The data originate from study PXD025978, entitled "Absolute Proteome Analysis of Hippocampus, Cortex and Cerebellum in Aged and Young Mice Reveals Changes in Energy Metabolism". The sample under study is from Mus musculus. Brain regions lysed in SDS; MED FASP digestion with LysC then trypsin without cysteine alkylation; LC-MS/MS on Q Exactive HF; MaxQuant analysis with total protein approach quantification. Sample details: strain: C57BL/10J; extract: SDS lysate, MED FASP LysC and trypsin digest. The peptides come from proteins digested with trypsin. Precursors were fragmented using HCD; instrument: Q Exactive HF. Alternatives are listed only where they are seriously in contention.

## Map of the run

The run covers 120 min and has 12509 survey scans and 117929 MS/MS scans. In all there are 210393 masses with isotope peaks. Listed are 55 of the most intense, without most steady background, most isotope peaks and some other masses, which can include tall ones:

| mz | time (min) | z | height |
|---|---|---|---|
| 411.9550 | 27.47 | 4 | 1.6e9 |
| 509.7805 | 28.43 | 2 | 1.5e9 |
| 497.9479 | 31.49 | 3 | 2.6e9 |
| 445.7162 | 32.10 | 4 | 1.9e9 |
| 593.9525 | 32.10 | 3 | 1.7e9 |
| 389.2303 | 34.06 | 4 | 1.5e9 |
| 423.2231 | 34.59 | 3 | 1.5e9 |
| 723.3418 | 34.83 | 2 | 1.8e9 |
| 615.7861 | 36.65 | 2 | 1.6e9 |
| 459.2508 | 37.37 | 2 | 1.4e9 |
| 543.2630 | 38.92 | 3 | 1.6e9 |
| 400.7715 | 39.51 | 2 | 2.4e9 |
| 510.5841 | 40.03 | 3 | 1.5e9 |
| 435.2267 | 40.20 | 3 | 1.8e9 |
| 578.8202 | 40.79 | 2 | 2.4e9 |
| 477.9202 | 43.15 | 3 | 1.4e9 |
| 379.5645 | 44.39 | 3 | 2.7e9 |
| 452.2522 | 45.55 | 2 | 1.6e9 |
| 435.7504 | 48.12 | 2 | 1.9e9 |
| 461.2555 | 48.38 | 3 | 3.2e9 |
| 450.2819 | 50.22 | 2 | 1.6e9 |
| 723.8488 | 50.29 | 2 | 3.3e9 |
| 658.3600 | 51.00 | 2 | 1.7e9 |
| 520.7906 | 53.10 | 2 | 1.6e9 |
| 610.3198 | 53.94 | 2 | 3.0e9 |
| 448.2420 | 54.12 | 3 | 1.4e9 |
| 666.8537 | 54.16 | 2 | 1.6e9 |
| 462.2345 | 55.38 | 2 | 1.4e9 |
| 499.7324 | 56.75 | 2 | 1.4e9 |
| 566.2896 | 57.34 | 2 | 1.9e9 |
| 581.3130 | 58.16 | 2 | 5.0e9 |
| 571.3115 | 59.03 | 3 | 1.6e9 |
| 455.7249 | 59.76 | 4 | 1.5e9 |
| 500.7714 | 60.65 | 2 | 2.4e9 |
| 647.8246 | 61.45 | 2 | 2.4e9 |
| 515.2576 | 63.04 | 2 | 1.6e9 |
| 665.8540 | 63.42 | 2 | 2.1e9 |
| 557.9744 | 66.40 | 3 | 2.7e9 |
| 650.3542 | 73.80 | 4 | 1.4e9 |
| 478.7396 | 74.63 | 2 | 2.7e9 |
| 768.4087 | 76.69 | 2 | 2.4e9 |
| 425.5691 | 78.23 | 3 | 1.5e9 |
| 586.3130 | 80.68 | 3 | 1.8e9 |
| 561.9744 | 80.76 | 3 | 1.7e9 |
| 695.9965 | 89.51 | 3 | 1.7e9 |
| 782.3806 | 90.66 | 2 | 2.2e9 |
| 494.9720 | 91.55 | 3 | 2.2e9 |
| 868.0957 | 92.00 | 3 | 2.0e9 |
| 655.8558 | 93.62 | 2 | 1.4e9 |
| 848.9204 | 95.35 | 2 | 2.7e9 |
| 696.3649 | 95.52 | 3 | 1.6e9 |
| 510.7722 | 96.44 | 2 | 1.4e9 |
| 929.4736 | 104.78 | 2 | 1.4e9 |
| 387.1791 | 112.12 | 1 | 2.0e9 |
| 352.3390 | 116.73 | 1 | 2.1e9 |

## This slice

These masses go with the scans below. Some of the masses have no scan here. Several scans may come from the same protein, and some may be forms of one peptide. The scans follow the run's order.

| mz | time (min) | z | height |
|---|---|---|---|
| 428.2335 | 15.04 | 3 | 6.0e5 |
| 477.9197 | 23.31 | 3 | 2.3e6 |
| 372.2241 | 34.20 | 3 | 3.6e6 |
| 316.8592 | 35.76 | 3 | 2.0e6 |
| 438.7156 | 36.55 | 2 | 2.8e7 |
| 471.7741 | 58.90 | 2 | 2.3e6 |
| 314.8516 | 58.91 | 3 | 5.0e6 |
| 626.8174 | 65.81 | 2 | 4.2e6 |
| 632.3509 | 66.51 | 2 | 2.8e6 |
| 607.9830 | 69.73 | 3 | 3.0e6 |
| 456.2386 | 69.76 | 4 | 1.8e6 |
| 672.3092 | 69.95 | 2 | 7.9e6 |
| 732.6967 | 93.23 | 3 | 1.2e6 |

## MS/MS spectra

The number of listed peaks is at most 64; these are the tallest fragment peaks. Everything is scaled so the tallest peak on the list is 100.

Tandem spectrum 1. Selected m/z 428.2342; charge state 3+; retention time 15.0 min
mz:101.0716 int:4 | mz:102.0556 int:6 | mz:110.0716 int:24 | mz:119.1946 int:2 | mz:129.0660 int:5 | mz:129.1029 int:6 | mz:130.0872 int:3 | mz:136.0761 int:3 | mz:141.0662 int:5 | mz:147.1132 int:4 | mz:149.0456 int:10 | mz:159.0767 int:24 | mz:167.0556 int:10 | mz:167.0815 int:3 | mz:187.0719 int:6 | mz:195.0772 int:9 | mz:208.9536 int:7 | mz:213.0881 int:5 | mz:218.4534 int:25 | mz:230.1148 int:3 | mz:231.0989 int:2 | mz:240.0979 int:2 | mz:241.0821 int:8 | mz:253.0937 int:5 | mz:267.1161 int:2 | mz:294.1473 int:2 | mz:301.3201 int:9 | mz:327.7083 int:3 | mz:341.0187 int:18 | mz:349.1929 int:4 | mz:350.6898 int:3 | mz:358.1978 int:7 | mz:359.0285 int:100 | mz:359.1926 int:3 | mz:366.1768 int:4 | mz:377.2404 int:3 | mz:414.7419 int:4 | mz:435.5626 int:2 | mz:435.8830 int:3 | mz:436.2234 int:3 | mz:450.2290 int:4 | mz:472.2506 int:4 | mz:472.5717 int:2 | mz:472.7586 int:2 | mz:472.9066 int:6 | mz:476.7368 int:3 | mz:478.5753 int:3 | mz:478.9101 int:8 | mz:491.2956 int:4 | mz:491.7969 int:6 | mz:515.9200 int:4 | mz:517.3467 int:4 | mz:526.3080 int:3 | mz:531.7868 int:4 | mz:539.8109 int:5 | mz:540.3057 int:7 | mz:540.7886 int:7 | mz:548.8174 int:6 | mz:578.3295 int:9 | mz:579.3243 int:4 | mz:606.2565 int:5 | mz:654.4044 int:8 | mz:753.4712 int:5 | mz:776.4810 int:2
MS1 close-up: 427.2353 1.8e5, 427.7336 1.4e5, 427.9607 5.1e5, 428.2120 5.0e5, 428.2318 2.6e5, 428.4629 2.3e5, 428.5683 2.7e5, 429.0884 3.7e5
First choice: DANTQVHTLRK 99%
Peak identities: immonium Q at 101.0716; immonium H at 110.0716; y1-H2O at 129.1029; y1-NH3 at 130.0872; y1 at 147.1132; a2 at 159.0767; b2 at 187.0719; y5++ at 327.7083; y6++ at 377.2404; y8++ at 491.7969; y4 at 517.3467; y9-H2O++ at 539.8109; y9-NH3++ at 540.3057; y9++ at 548.8174; y5 at 654.4044; y6 at 753.4712

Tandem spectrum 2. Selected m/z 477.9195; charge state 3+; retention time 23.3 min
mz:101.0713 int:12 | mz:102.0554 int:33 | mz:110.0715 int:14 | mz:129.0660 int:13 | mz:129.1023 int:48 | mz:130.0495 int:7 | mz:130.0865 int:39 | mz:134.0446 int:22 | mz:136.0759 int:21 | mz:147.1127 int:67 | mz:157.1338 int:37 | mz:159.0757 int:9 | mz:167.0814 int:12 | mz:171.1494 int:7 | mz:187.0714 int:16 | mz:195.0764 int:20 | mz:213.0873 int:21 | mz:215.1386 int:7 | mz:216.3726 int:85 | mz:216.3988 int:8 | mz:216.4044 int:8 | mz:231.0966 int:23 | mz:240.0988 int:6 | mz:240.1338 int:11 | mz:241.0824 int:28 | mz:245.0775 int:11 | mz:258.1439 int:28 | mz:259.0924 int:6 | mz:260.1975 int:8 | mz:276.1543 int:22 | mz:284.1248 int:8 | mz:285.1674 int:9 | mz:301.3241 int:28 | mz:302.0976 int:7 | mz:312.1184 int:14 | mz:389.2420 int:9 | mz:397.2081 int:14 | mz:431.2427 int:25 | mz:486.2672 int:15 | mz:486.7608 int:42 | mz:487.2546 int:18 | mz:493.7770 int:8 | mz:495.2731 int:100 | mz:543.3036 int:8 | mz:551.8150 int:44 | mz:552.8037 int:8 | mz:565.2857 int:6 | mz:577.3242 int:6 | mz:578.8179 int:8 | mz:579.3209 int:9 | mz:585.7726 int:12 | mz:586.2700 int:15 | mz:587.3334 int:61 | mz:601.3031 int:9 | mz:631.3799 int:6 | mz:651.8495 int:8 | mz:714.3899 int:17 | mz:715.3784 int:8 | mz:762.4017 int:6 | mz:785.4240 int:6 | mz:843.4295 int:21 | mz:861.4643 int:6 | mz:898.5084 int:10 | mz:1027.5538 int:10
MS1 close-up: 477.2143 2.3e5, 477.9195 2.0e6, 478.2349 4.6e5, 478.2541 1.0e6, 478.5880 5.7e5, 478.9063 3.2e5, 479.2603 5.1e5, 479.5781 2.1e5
First choice: EEAIQRQSTLEK 99%
Peak identities: immonium Q at 101.0713; a1 at 102.0554; y1-H2O at 129.1023; y1-NH3 at 130.0865; y1 at 147.1127; int(TL) at 215.1386; a2 at 231.0966; b2-H2O at 241.0824; y2-H2O at 258.1439; b2 at 259.0924; y2 at 276.1543; int(QR) at 285.1674; b3-H2O at 312.1184; y3 at 389.2420; y7++ at 431.2427; y8-H2O++ at 486.2672; y8-NH3++ at 486.7608; y8++ at 495.2731; y9-NH3++ at 543.3036; y9++ at 551.8150; y5 at 577.3242; y10-NH3++ at 578.8179; y10-NH3++ iso1 at 579.3209; y10++ at 587.3334; y11++ at 651.8495

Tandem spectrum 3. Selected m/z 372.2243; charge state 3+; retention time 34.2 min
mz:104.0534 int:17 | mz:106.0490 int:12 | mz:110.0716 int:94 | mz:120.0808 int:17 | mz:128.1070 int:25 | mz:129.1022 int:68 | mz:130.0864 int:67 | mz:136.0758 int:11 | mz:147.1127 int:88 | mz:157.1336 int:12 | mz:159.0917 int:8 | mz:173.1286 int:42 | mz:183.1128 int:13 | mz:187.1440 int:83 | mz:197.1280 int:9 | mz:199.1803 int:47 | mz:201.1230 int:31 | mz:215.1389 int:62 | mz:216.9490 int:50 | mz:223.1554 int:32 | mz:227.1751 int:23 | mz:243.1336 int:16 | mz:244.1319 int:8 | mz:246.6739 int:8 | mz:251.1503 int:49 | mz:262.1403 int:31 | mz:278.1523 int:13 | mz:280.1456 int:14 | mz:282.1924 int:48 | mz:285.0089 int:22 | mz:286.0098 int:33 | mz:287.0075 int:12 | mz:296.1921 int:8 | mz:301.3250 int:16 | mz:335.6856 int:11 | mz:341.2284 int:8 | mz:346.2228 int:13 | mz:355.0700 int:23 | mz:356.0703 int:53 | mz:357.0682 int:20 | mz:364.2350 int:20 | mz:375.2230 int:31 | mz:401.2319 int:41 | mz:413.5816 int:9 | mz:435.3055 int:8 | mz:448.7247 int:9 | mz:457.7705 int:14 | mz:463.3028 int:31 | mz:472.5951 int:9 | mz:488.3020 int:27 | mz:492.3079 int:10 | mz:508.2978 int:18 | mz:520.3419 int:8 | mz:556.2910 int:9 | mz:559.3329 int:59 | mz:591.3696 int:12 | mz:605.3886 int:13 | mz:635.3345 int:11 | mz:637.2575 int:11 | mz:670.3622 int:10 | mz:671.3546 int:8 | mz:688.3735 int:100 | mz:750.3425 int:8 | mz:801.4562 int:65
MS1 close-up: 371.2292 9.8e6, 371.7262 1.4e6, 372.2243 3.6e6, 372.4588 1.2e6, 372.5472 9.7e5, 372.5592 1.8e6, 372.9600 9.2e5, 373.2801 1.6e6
First choice: VTLLEANRAK 99%
Peak identities: y1-H2O at 129.1022; y1-NH3 at 130.0864; y1 at 147.1127; a2 at 173.1286; b2-H2O at 183.1128; b2 at 201.1230; y6-H2O++ at 335.6856; y7++ at 401.2319; y8++ at 457.7705; y9++ at 508.2978; y5 at 559.3329; y6-H2O at 670.3622; y6 at 688.3735; y7 at 801.4562

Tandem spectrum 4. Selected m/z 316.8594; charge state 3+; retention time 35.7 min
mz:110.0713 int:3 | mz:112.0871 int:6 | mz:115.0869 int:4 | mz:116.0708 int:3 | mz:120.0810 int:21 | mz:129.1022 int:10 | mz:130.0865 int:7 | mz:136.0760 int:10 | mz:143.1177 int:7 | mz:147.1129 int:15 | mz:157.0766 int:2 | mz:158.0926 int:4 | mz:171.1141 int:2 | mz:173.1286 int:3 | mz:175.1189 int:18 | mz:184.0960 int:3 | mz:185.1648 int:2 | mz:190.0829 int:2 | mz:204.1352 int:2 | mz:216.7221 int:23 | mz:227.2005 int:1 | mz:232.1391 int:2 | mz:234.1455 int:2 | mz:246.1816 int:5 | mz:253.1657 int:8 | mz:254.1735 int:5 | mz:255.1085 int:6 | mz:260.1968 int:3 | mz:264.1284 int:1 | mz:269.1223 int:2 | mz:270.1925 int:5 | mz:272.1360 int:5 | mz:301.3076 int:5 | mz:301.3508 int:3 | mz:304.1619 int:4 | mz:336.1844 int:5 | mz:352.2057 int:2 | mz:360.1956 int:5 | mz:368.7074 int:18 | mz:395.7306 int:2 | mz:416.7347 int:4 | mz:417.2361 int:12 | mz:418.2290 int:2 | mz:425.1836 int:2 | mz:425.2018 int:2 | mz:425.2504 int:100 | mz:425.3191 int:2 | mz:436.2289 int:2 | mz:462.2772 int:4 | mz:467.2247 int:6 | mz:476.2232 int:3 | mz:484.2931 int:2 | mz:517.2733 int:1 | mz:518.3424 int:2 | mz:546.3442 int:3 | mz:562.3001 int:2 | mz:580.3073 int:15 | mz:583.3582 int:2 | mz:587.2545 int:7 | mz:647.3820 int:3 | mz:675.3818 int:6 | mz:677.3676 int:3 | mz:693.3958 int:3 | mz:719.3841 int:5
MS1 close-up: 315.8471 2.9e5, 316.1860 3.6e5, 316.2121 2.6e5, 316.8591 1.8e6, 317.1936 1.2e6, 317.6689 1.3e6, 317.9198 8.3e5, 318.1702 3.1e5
First choice: VLRLYER 99%
Peak identities: immonium R-NH3 at 112.0871; immonium Y at 136.0760; y1-NH3 at 158.0926; y1 at 175.1189; a2 at 185.1648; int(LR) at 270.1925; y2 at 304.1619; y5-NH3++ at 360.1956; y5++ at 368.7074; y6-NH3++ at 416.7347; y6++ at 425.2504; y3 at 467.2247; y4-H2O at 562.3001; y4 at 580.3073; y5-NH3 at 719.3841

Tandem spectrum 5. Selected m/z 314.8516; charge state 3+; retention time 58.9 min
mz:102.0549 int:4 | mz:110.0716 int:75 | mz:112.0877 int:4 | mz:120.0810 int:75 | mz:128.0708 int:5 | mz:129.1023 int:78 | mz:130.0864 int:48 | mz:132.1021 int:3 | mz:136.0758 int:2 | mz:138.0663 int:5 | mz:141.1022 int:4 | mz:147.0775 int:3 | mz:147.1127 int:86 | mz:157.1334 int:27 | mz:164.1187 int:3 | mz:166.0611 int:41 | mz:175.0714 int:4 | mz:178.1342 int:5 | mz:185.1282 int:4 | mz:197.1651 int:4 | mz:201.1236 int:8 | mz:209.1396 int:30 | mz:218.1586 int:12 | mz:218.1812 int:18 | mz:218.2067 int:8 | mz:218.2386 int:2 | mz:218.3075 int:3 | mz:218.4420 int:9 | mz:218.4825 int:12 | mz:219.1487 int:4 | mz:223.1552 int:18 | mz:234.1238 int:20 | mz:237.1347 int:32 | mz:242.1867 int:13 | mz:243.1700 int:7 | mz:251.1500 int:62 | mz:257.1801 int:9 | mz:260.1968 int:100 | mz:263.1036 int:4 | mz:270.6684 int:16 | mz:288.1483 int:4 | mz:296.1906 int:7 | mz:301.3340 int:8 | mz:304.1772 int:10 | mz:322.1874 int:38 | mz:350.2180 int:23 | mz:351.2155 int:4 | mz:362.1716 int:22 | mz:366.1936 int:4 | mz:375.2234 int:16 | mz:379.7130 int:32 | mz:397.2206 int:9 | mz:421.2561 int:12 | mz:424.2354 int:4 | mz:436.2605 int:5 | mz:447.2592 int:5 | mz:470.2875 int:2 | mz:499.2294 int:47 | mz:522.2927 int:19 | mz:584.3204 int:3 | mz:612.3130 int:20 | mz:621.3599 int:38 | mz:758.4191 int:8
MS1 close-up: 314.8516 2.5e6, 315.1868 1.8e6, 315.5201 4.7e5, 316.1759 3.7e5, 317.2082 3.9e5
First choice: AIHVFDLK 99%
Peak identities: immonium H at 110.0716; immonium F at 120.0810; y1-H2O at 129.1023; y1-NH3 at 130.0864; y1 at 147.1127; a2 at 157.1334; b2 at 185.1282; int(HV-CO) at 209.1396; int(IH-CO) at 223.1552; int(HV) at 237.1347; y2-H2O at 242.1867; y2-NH3 at 243.1700; int(IH) at 251.1500; y2 at 260.1968; int(FD) at 263.1036; b3-H2O at 304.1772; b3 at 322.1874; int(IHV) at 350.2180; int(VFD) at 362.1716; y3 at 375.2234; y6++ at 379.7130; b4 at 421.2561; int(HVFD) at 499.2294; y4 at 522.2927; y5 at 621.3599; y6 at 758.4191

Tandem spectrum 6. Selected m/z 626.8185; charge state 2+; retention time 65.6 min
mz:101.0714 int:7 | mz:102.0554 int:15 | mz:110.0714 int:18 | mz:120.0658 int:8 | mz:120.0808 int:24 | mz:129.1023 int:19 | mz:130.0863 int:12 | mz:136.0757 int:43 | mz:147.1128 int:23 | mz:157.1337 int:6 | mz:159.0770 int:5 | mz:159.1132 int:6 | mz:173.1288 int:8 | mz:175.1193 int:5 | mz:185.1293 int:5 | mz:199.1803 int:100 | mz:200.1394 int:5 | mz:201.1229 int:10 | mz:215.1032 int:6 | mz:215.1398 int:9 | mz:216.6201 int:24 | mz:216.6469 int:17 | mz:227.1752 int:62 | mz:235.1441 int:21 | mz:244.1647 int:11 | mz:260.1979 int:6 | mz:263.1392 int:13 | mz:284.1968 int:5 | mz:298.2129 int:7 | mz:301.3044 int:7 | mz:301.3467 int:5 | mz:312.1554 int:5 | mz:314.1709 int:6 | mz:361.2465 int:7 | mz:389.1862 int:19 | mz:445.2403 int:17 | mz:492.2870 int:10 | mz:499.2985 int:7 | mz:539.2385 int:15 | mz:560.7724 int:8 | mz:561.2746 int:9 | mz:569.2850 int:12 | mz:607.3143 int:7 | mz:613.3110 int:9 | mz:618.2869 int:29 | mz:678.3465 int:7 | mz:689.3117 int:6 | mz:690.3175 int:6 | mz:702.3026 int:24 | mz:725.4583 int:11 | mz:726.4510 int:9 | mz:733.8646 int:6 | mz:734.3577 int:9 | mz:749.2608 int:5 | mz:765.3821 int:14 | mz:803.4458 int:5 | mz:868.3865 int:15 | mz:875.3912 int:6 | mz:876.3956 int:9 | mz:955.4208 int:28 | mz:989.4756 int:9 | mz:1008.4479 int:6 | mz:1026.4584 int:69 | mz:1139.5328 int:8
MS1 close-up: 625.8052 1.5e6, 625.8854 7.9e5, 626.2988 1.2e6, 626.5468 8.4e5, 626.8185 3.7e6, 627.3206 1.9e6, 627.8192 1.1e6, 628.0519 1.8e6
First choice: LLASCSADMTIK 99%
Peak identities: y1-H2O at 129.1023; y1-NH3 at 130.0863; y1 at 147.1128; int(LA-CO) at 157.1337; int(AS) at 159.0770; int(LA) at 185.1293; a2 at 199.1803; int(TI) at 215.1398; b2 at 227.1752; y2 at 260.1979; b3 at 298.2129; y3 at 361.2465; y4 at 492.2870; y11-H2O++ at 561.2746; y5 at 607.3143; y6 at 678.3465; y7 at 765.3821; y8 at 868.3865; y9 at 955.4208; y10-H2O at 1008.4479; y10 at 1026.4584; y11 at 1139.5328

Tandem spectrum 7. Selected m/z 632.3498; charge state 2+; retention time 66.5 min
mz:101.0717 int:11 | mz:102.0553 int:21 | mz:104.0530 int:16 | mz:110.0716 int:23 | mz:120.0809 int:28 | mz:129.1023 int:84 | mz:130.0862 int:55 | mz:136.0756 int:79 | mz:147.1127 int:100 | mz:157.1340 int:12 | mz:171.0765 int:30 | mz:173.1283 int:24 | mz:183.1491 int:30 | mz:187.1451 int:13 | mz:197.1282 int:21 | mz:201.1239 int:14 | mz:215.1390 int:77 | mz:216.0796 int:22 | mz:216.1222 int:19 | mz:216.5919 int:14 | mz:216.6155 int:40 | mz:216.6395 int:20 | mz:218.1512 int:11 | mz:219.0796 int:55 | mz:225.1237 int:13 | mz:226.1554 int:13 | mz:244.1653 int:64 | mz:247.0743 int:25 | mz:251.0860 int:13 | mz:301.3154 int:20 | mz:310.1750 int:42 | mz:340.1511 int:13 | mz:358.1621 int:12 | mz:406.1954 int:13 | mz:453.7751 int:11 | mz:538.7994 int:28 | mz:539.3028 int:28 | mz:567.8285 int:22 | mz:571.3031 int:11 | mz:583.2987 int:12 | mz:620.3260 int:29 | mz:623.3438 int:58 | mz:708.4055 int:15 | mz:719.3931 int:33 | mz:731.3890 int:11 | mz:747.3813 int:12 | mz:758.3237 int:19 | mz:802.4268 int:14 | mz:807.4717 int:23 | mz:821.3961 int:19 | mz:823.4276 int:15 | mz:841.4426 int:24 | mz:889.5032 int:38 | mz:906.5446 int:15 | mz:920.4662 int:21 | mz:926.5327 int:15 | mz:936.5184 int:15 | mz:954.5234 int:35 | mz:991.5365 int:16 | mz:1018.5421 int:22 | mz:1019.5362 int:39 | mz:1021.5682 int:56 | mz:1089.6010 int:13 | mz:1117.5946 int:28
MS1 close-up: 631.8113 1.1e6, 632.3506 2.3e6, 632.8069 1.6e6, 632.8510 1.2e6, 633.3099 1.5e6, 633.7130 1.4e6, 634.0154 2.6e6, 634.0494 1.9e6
First choice: ELDVVREIYK 99%
Peak identities: a1 at 102.0553; y1-H2O at 129.1023; y1-NH3 at 130.0862; immonium Y at 136.0756; y1 at 147.1127; a2 at 215.1390; b2-H2O at 225.1237; y2 at 310.1750; b3-H2O at 340.1511; b3 at 358.1621; int(EIY) at 406.1954; y7++ at 453.7751; y9++ at 567.8285; parent-H2O++ at 623.3438; y5 at 708.4055; y6 at 807.4717; b7-H2O at 823.4276; b7 at 841.4426; y7-NH3 at 889.5032; y7 at 906.5446; a8 at 926.5327; b8-H2O at 936.5184; b8 at 954.5234; y8 at 1021.5682; a9 at 1089.6010; b9 at 1117.5946

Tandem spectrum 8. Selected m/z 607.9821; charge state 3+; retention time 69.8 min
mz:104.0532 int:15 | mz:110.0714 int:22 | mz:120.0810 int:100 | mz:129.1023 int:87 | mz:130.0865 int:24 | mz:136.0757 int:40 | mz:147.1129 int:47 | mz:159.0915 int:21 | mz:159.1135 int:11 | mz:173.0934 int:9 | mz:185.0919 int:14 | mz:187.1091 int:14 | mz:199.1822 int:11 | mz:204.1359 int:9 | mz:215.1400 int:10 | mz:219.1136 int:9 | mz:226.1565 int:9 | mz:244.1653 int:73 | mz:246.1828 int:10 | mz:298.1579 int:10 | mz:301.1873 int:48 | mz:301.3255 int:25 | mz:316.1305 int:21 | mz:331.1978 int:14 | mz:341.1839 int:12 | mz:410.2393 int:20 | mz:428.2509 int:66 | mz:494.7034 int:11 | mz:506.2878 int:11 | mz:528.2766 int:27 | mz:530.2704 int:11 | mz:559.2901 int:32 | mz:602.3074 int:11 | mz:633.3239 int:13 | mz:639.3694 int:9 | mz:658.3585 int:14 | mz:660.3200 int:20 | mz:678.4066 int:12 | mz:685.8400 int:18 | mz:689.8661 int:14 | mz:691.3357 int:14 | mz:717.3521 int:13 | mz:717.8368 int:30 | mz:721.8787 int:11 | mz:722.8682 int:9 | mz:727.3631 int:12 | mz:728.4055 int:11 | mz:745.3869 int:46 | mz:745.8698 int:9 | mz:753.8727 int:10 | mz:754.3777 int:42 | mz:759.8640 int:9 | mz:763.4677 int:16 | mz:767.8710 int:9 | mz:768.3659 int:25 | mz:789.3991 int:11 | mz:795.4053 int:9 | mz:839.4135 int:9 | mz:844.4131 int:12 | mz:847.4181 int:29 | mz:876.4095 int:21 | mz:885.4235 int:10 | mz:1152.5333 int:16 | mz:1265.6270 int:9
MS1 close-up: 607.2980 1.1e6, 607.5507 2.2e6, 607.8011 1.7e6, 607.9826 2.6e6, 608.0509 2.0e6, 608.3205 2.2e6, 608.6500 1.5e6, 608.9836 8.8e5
First choice: KWELICDQERFQVK 99%
Peak identities: immonium F at 120.0810; y1-H2O at 129.1023; y1-NH3 at 130.0865; y1 at 147.1129; immonium W at 159.0915; y2 at 246.1828; b2-NH3 at 298.1579; parent-NH3+++ at 602.3074; y10++ at 633.3239; y11++ at 689.8661; y12-H2O++ at 745.3869; y12-NH3++ at 745.8698; y12++ at 754.3777; y13++ at 847.4181; y9 at 1152.5333; y10 at 1265.6270

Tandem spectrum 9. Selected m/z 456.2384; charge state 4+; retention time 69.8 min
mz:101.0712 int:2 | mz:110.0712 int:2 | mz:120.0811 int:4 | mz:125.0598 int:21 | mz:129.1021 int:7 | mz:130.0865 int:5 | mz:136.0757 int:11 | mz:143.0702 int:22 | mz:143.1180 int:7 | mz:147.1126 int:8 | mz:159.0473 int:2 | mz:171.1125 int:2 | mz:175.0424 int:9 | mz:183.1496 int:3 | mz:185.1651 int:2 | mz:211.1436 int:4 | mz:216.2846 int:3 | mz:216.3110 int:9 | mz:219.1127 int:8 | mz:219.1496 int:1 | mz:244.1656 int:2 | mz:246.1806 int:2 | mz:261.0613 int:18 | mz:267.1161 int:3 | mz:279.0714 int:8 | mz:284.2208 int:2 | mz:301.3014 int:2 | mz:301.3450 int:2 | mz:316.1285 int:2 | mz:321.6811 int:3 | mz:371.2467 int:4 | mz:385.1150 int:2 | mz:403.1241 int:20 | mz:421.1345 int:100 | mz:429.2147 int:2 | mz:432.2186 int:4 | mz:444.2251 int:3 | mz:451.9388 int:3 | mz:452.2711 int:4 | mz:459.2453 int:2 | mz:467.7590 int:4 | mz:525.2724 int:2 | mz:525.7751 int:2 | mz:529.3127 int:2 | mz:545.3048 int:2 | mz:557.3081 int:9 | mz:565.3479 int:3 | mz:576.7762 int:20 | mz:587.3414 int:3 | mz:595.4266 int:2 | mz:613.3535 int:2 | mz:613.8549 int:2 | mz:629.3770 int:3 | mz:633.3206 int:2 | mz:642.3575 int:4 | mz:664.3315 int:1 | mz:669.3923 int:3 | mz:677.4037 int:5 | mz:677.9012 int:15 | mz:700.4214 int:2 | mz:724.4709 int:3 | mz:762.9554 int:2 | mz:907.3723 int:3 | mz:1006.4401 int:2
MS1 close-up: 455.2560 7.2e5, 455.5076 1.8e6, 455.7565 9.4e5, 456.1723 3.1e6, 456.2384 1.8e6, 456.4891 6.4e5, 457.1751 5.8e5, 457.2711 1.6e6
The same neutral mass as scan 8, at another charge and at about the same time. The peaks in common include scan 8's y1, y2 and y10++.
First choice: KWELICDQERFQVK 99%
Peak identities: immonium Q at 101.0712; immonium F at 120.0811; y1-H2O at 129.1021; y1-NH3 at 130.0865; y1 at 147.1126; y2 at 246.1806; b3 at 444.2251; y7-NH3++ at 459.2453; y7++ at 467.7590; y8++ at 525.2724; y8++ iso1 at 525.7751; a4 at 529.3127; b4 at 557.3081; y9++ at 576.7762; y10++ at 633.3206; y5 at 677.4037

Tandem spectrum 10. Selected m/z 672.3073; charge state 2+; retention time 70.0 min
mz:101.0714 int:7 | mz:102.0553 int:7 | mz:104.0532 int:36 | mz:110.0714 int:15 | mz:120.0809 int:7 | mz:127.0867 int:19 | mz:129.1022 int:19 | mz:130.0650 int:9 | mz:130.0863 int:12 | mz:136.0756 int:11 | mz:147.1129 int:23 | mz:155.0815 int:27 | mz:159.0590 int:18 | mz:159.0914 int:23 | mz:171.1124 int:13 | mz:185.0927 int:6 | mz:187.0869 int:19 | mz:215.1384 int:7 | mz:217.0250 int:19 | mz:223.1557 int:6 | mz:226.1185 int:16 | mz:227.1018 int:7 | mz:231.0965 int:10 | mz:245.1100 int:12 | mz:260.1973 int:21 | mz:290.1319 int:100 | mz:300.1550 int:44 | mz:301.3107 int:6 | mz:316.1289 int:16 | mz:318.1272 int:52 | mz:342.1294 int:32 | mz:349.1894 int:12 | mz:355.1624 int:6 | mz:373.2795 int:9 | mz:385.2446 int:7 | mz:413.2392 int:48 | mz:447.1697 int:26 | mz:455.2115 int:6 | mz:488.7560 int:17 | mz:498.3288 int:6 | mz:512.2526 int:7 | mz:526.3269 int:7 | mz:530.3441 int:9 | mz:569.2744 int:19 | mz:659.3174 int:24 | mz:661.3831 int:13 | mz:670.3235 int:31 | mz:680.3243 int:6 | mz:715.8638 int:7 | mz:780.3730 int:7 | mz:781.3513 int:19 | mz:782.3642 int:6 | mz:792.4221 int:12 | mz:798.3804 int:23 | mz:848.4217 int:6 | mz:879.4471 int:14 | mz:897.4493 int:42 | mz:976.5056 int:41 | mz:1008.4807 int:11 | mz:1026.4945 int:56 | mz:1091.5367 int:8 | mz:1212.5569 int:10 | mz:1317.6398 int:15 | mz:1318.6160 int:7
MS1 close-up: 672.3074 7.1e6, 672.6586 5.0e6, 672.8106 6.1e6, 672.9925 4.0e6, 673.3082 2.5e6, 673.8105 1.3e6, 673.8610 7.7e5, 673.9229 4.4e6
First choice: MWEVQTGYCVK 99%
Peak identities: immonium Q at 101.0714; immonium E at 102.0553; immonium M at 104.0532; y1-H2O at 129.1022; y1-NH3 at 130.0863; immonium Y at 136.0756; y1 at 147.1129; immonium W at 159.0914; a2 at 290.1319; int(WE) at 316.1289; b2 at 318.1272; y3 at 349.1894; b3 at 447.1697; y4 at 512.2526; y5 at 569.2744; y6 at 670.3235; y7-H2O at 780.3730; y7-NH3 at 781.3513; y7 at 798.3804; y8-H2O at 879.4471; y8 at 897.4493; y9-H2O at 1008.4807; y9 at 1026.4945
Further peaks fit a co-eluting peptide: GPAETELPEDPSMMGRLGK/3 at m/z 672.32, with b2 at 155.0815; b3 at 226.1185; b4 at 355.1624; y5 at 530.3441; y6 at 661.3831; y7 at 792.4221; y9 at 976.5056; y10 at 1091.5367

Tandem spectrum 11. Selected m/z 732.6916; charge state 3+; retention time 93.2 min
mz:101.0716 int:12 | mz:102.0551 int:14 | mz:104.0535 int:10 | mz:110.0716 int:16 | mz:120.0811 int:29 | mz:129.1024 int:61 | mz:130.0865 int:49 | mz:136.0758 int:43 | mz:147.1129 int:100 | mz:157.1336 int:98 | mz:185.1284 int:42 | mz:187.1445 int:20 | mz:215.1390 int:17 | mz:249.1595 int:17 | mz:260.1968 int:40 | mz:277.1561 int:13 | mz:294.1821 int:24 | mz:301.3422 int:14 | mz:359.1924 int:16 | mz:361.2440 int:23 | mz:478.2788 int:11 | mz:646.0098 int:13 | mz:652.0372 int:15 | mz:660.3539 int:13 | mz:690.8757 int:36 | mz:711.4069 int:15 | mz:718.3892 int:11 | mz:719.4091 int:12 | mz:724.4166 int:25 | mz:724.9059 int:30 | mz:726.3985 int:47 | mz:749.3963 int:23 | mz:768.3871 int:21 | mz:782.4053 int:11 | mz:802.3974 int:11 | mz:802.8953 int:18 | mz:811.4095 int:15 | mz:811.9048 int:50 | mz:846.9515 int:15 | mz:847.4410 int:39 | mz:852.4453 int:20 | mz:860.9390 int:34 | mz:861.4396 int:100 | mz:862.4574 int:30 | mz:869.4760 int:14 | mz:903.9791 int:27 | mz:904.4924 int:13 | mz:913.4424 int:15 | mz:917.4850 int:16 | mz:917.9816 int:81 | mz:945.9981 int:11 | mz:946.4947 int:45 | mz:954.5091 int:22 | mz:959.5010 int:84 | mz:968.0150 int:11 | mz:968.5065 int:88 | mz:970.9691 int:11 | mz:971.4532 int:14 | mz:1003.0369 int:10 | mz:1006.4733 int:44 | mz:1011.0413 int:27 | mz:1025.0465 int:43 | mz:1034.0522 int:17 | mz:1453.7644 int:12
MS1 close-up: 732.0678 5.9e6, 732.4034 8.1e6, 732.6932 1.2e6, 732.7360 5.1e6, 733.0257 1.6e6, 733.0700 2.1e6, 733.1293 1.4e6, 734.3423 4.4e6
First choice: AIADYLRSNGYEEAYSVFK 90%
Peak identities: immonium E at 102.0551; immonium F at 120.0811; y1-H2O at 129.1024; y1-NH3 at 130.0865; immonium Y at 136.0758; y1 at 147.1129; a2 at 157.1336; b2 at 185.1284; y2-NH3 at 277.1561; y2 at 294.1821; y15++ at 913.4424; y17++ at 1006.4733

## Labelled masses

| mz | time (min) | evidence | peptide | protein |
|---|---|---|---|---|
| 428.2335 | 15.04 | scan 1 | DANTQVHTLRK | Fmnl2 |
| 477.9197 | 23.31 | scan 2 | EEAIQRQSTLEK | Fmnl2 |
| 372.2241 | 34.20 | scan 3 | VTLLEANRAK | Fmnl2 (or a close relative) |
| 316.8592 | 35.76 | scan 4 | VLRLYER | Fmnl2 |
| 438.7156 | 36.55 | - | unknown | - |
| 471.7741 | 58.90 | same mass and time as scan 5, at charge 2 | AIHVFDLK | Fmnl2 |
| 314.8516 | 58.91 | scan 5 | AIHVFDLK | Fmnl2 |
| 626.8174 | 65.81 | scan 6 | LLASCSADMTIK | Pafah1b1 |
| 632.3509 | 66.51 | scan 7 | ELDVVREIYK | Fmnl2 |
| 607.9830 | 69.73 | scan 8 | KWELICDQERFQVK | Fmnl2 (or a close relative) |
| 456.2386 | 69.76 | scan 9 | KWELICDQERFQVK | Fmnl2 (or a close relative) |
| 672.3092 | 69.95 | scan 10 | MWEVQTGYCVK | Pafah1b1 |
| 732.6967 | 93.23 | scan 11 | AIADYLRSNGYEEAYSVFK | Pafah1b1 |

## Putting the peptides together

- Scans 1, 2, 3, 4, 5, 7, 8 and 9: 7 peptides of Formin-like protein 2 (Fmnl2, A2APV2). These scans cover residues 60-73, 433-453, 459-470, 690-699, 718-725 and 747-753 of its 1086 residues. 2 of the peptides could also come from a close relative.
- Scans 6, 10 and 11: 3 peptides of Platelet-activating factor acetylhydrolase IB subunit beta (Pafah1b1, P63005). These scans cover residues 14-32, 164-175 and 218-228 of its 410 residues.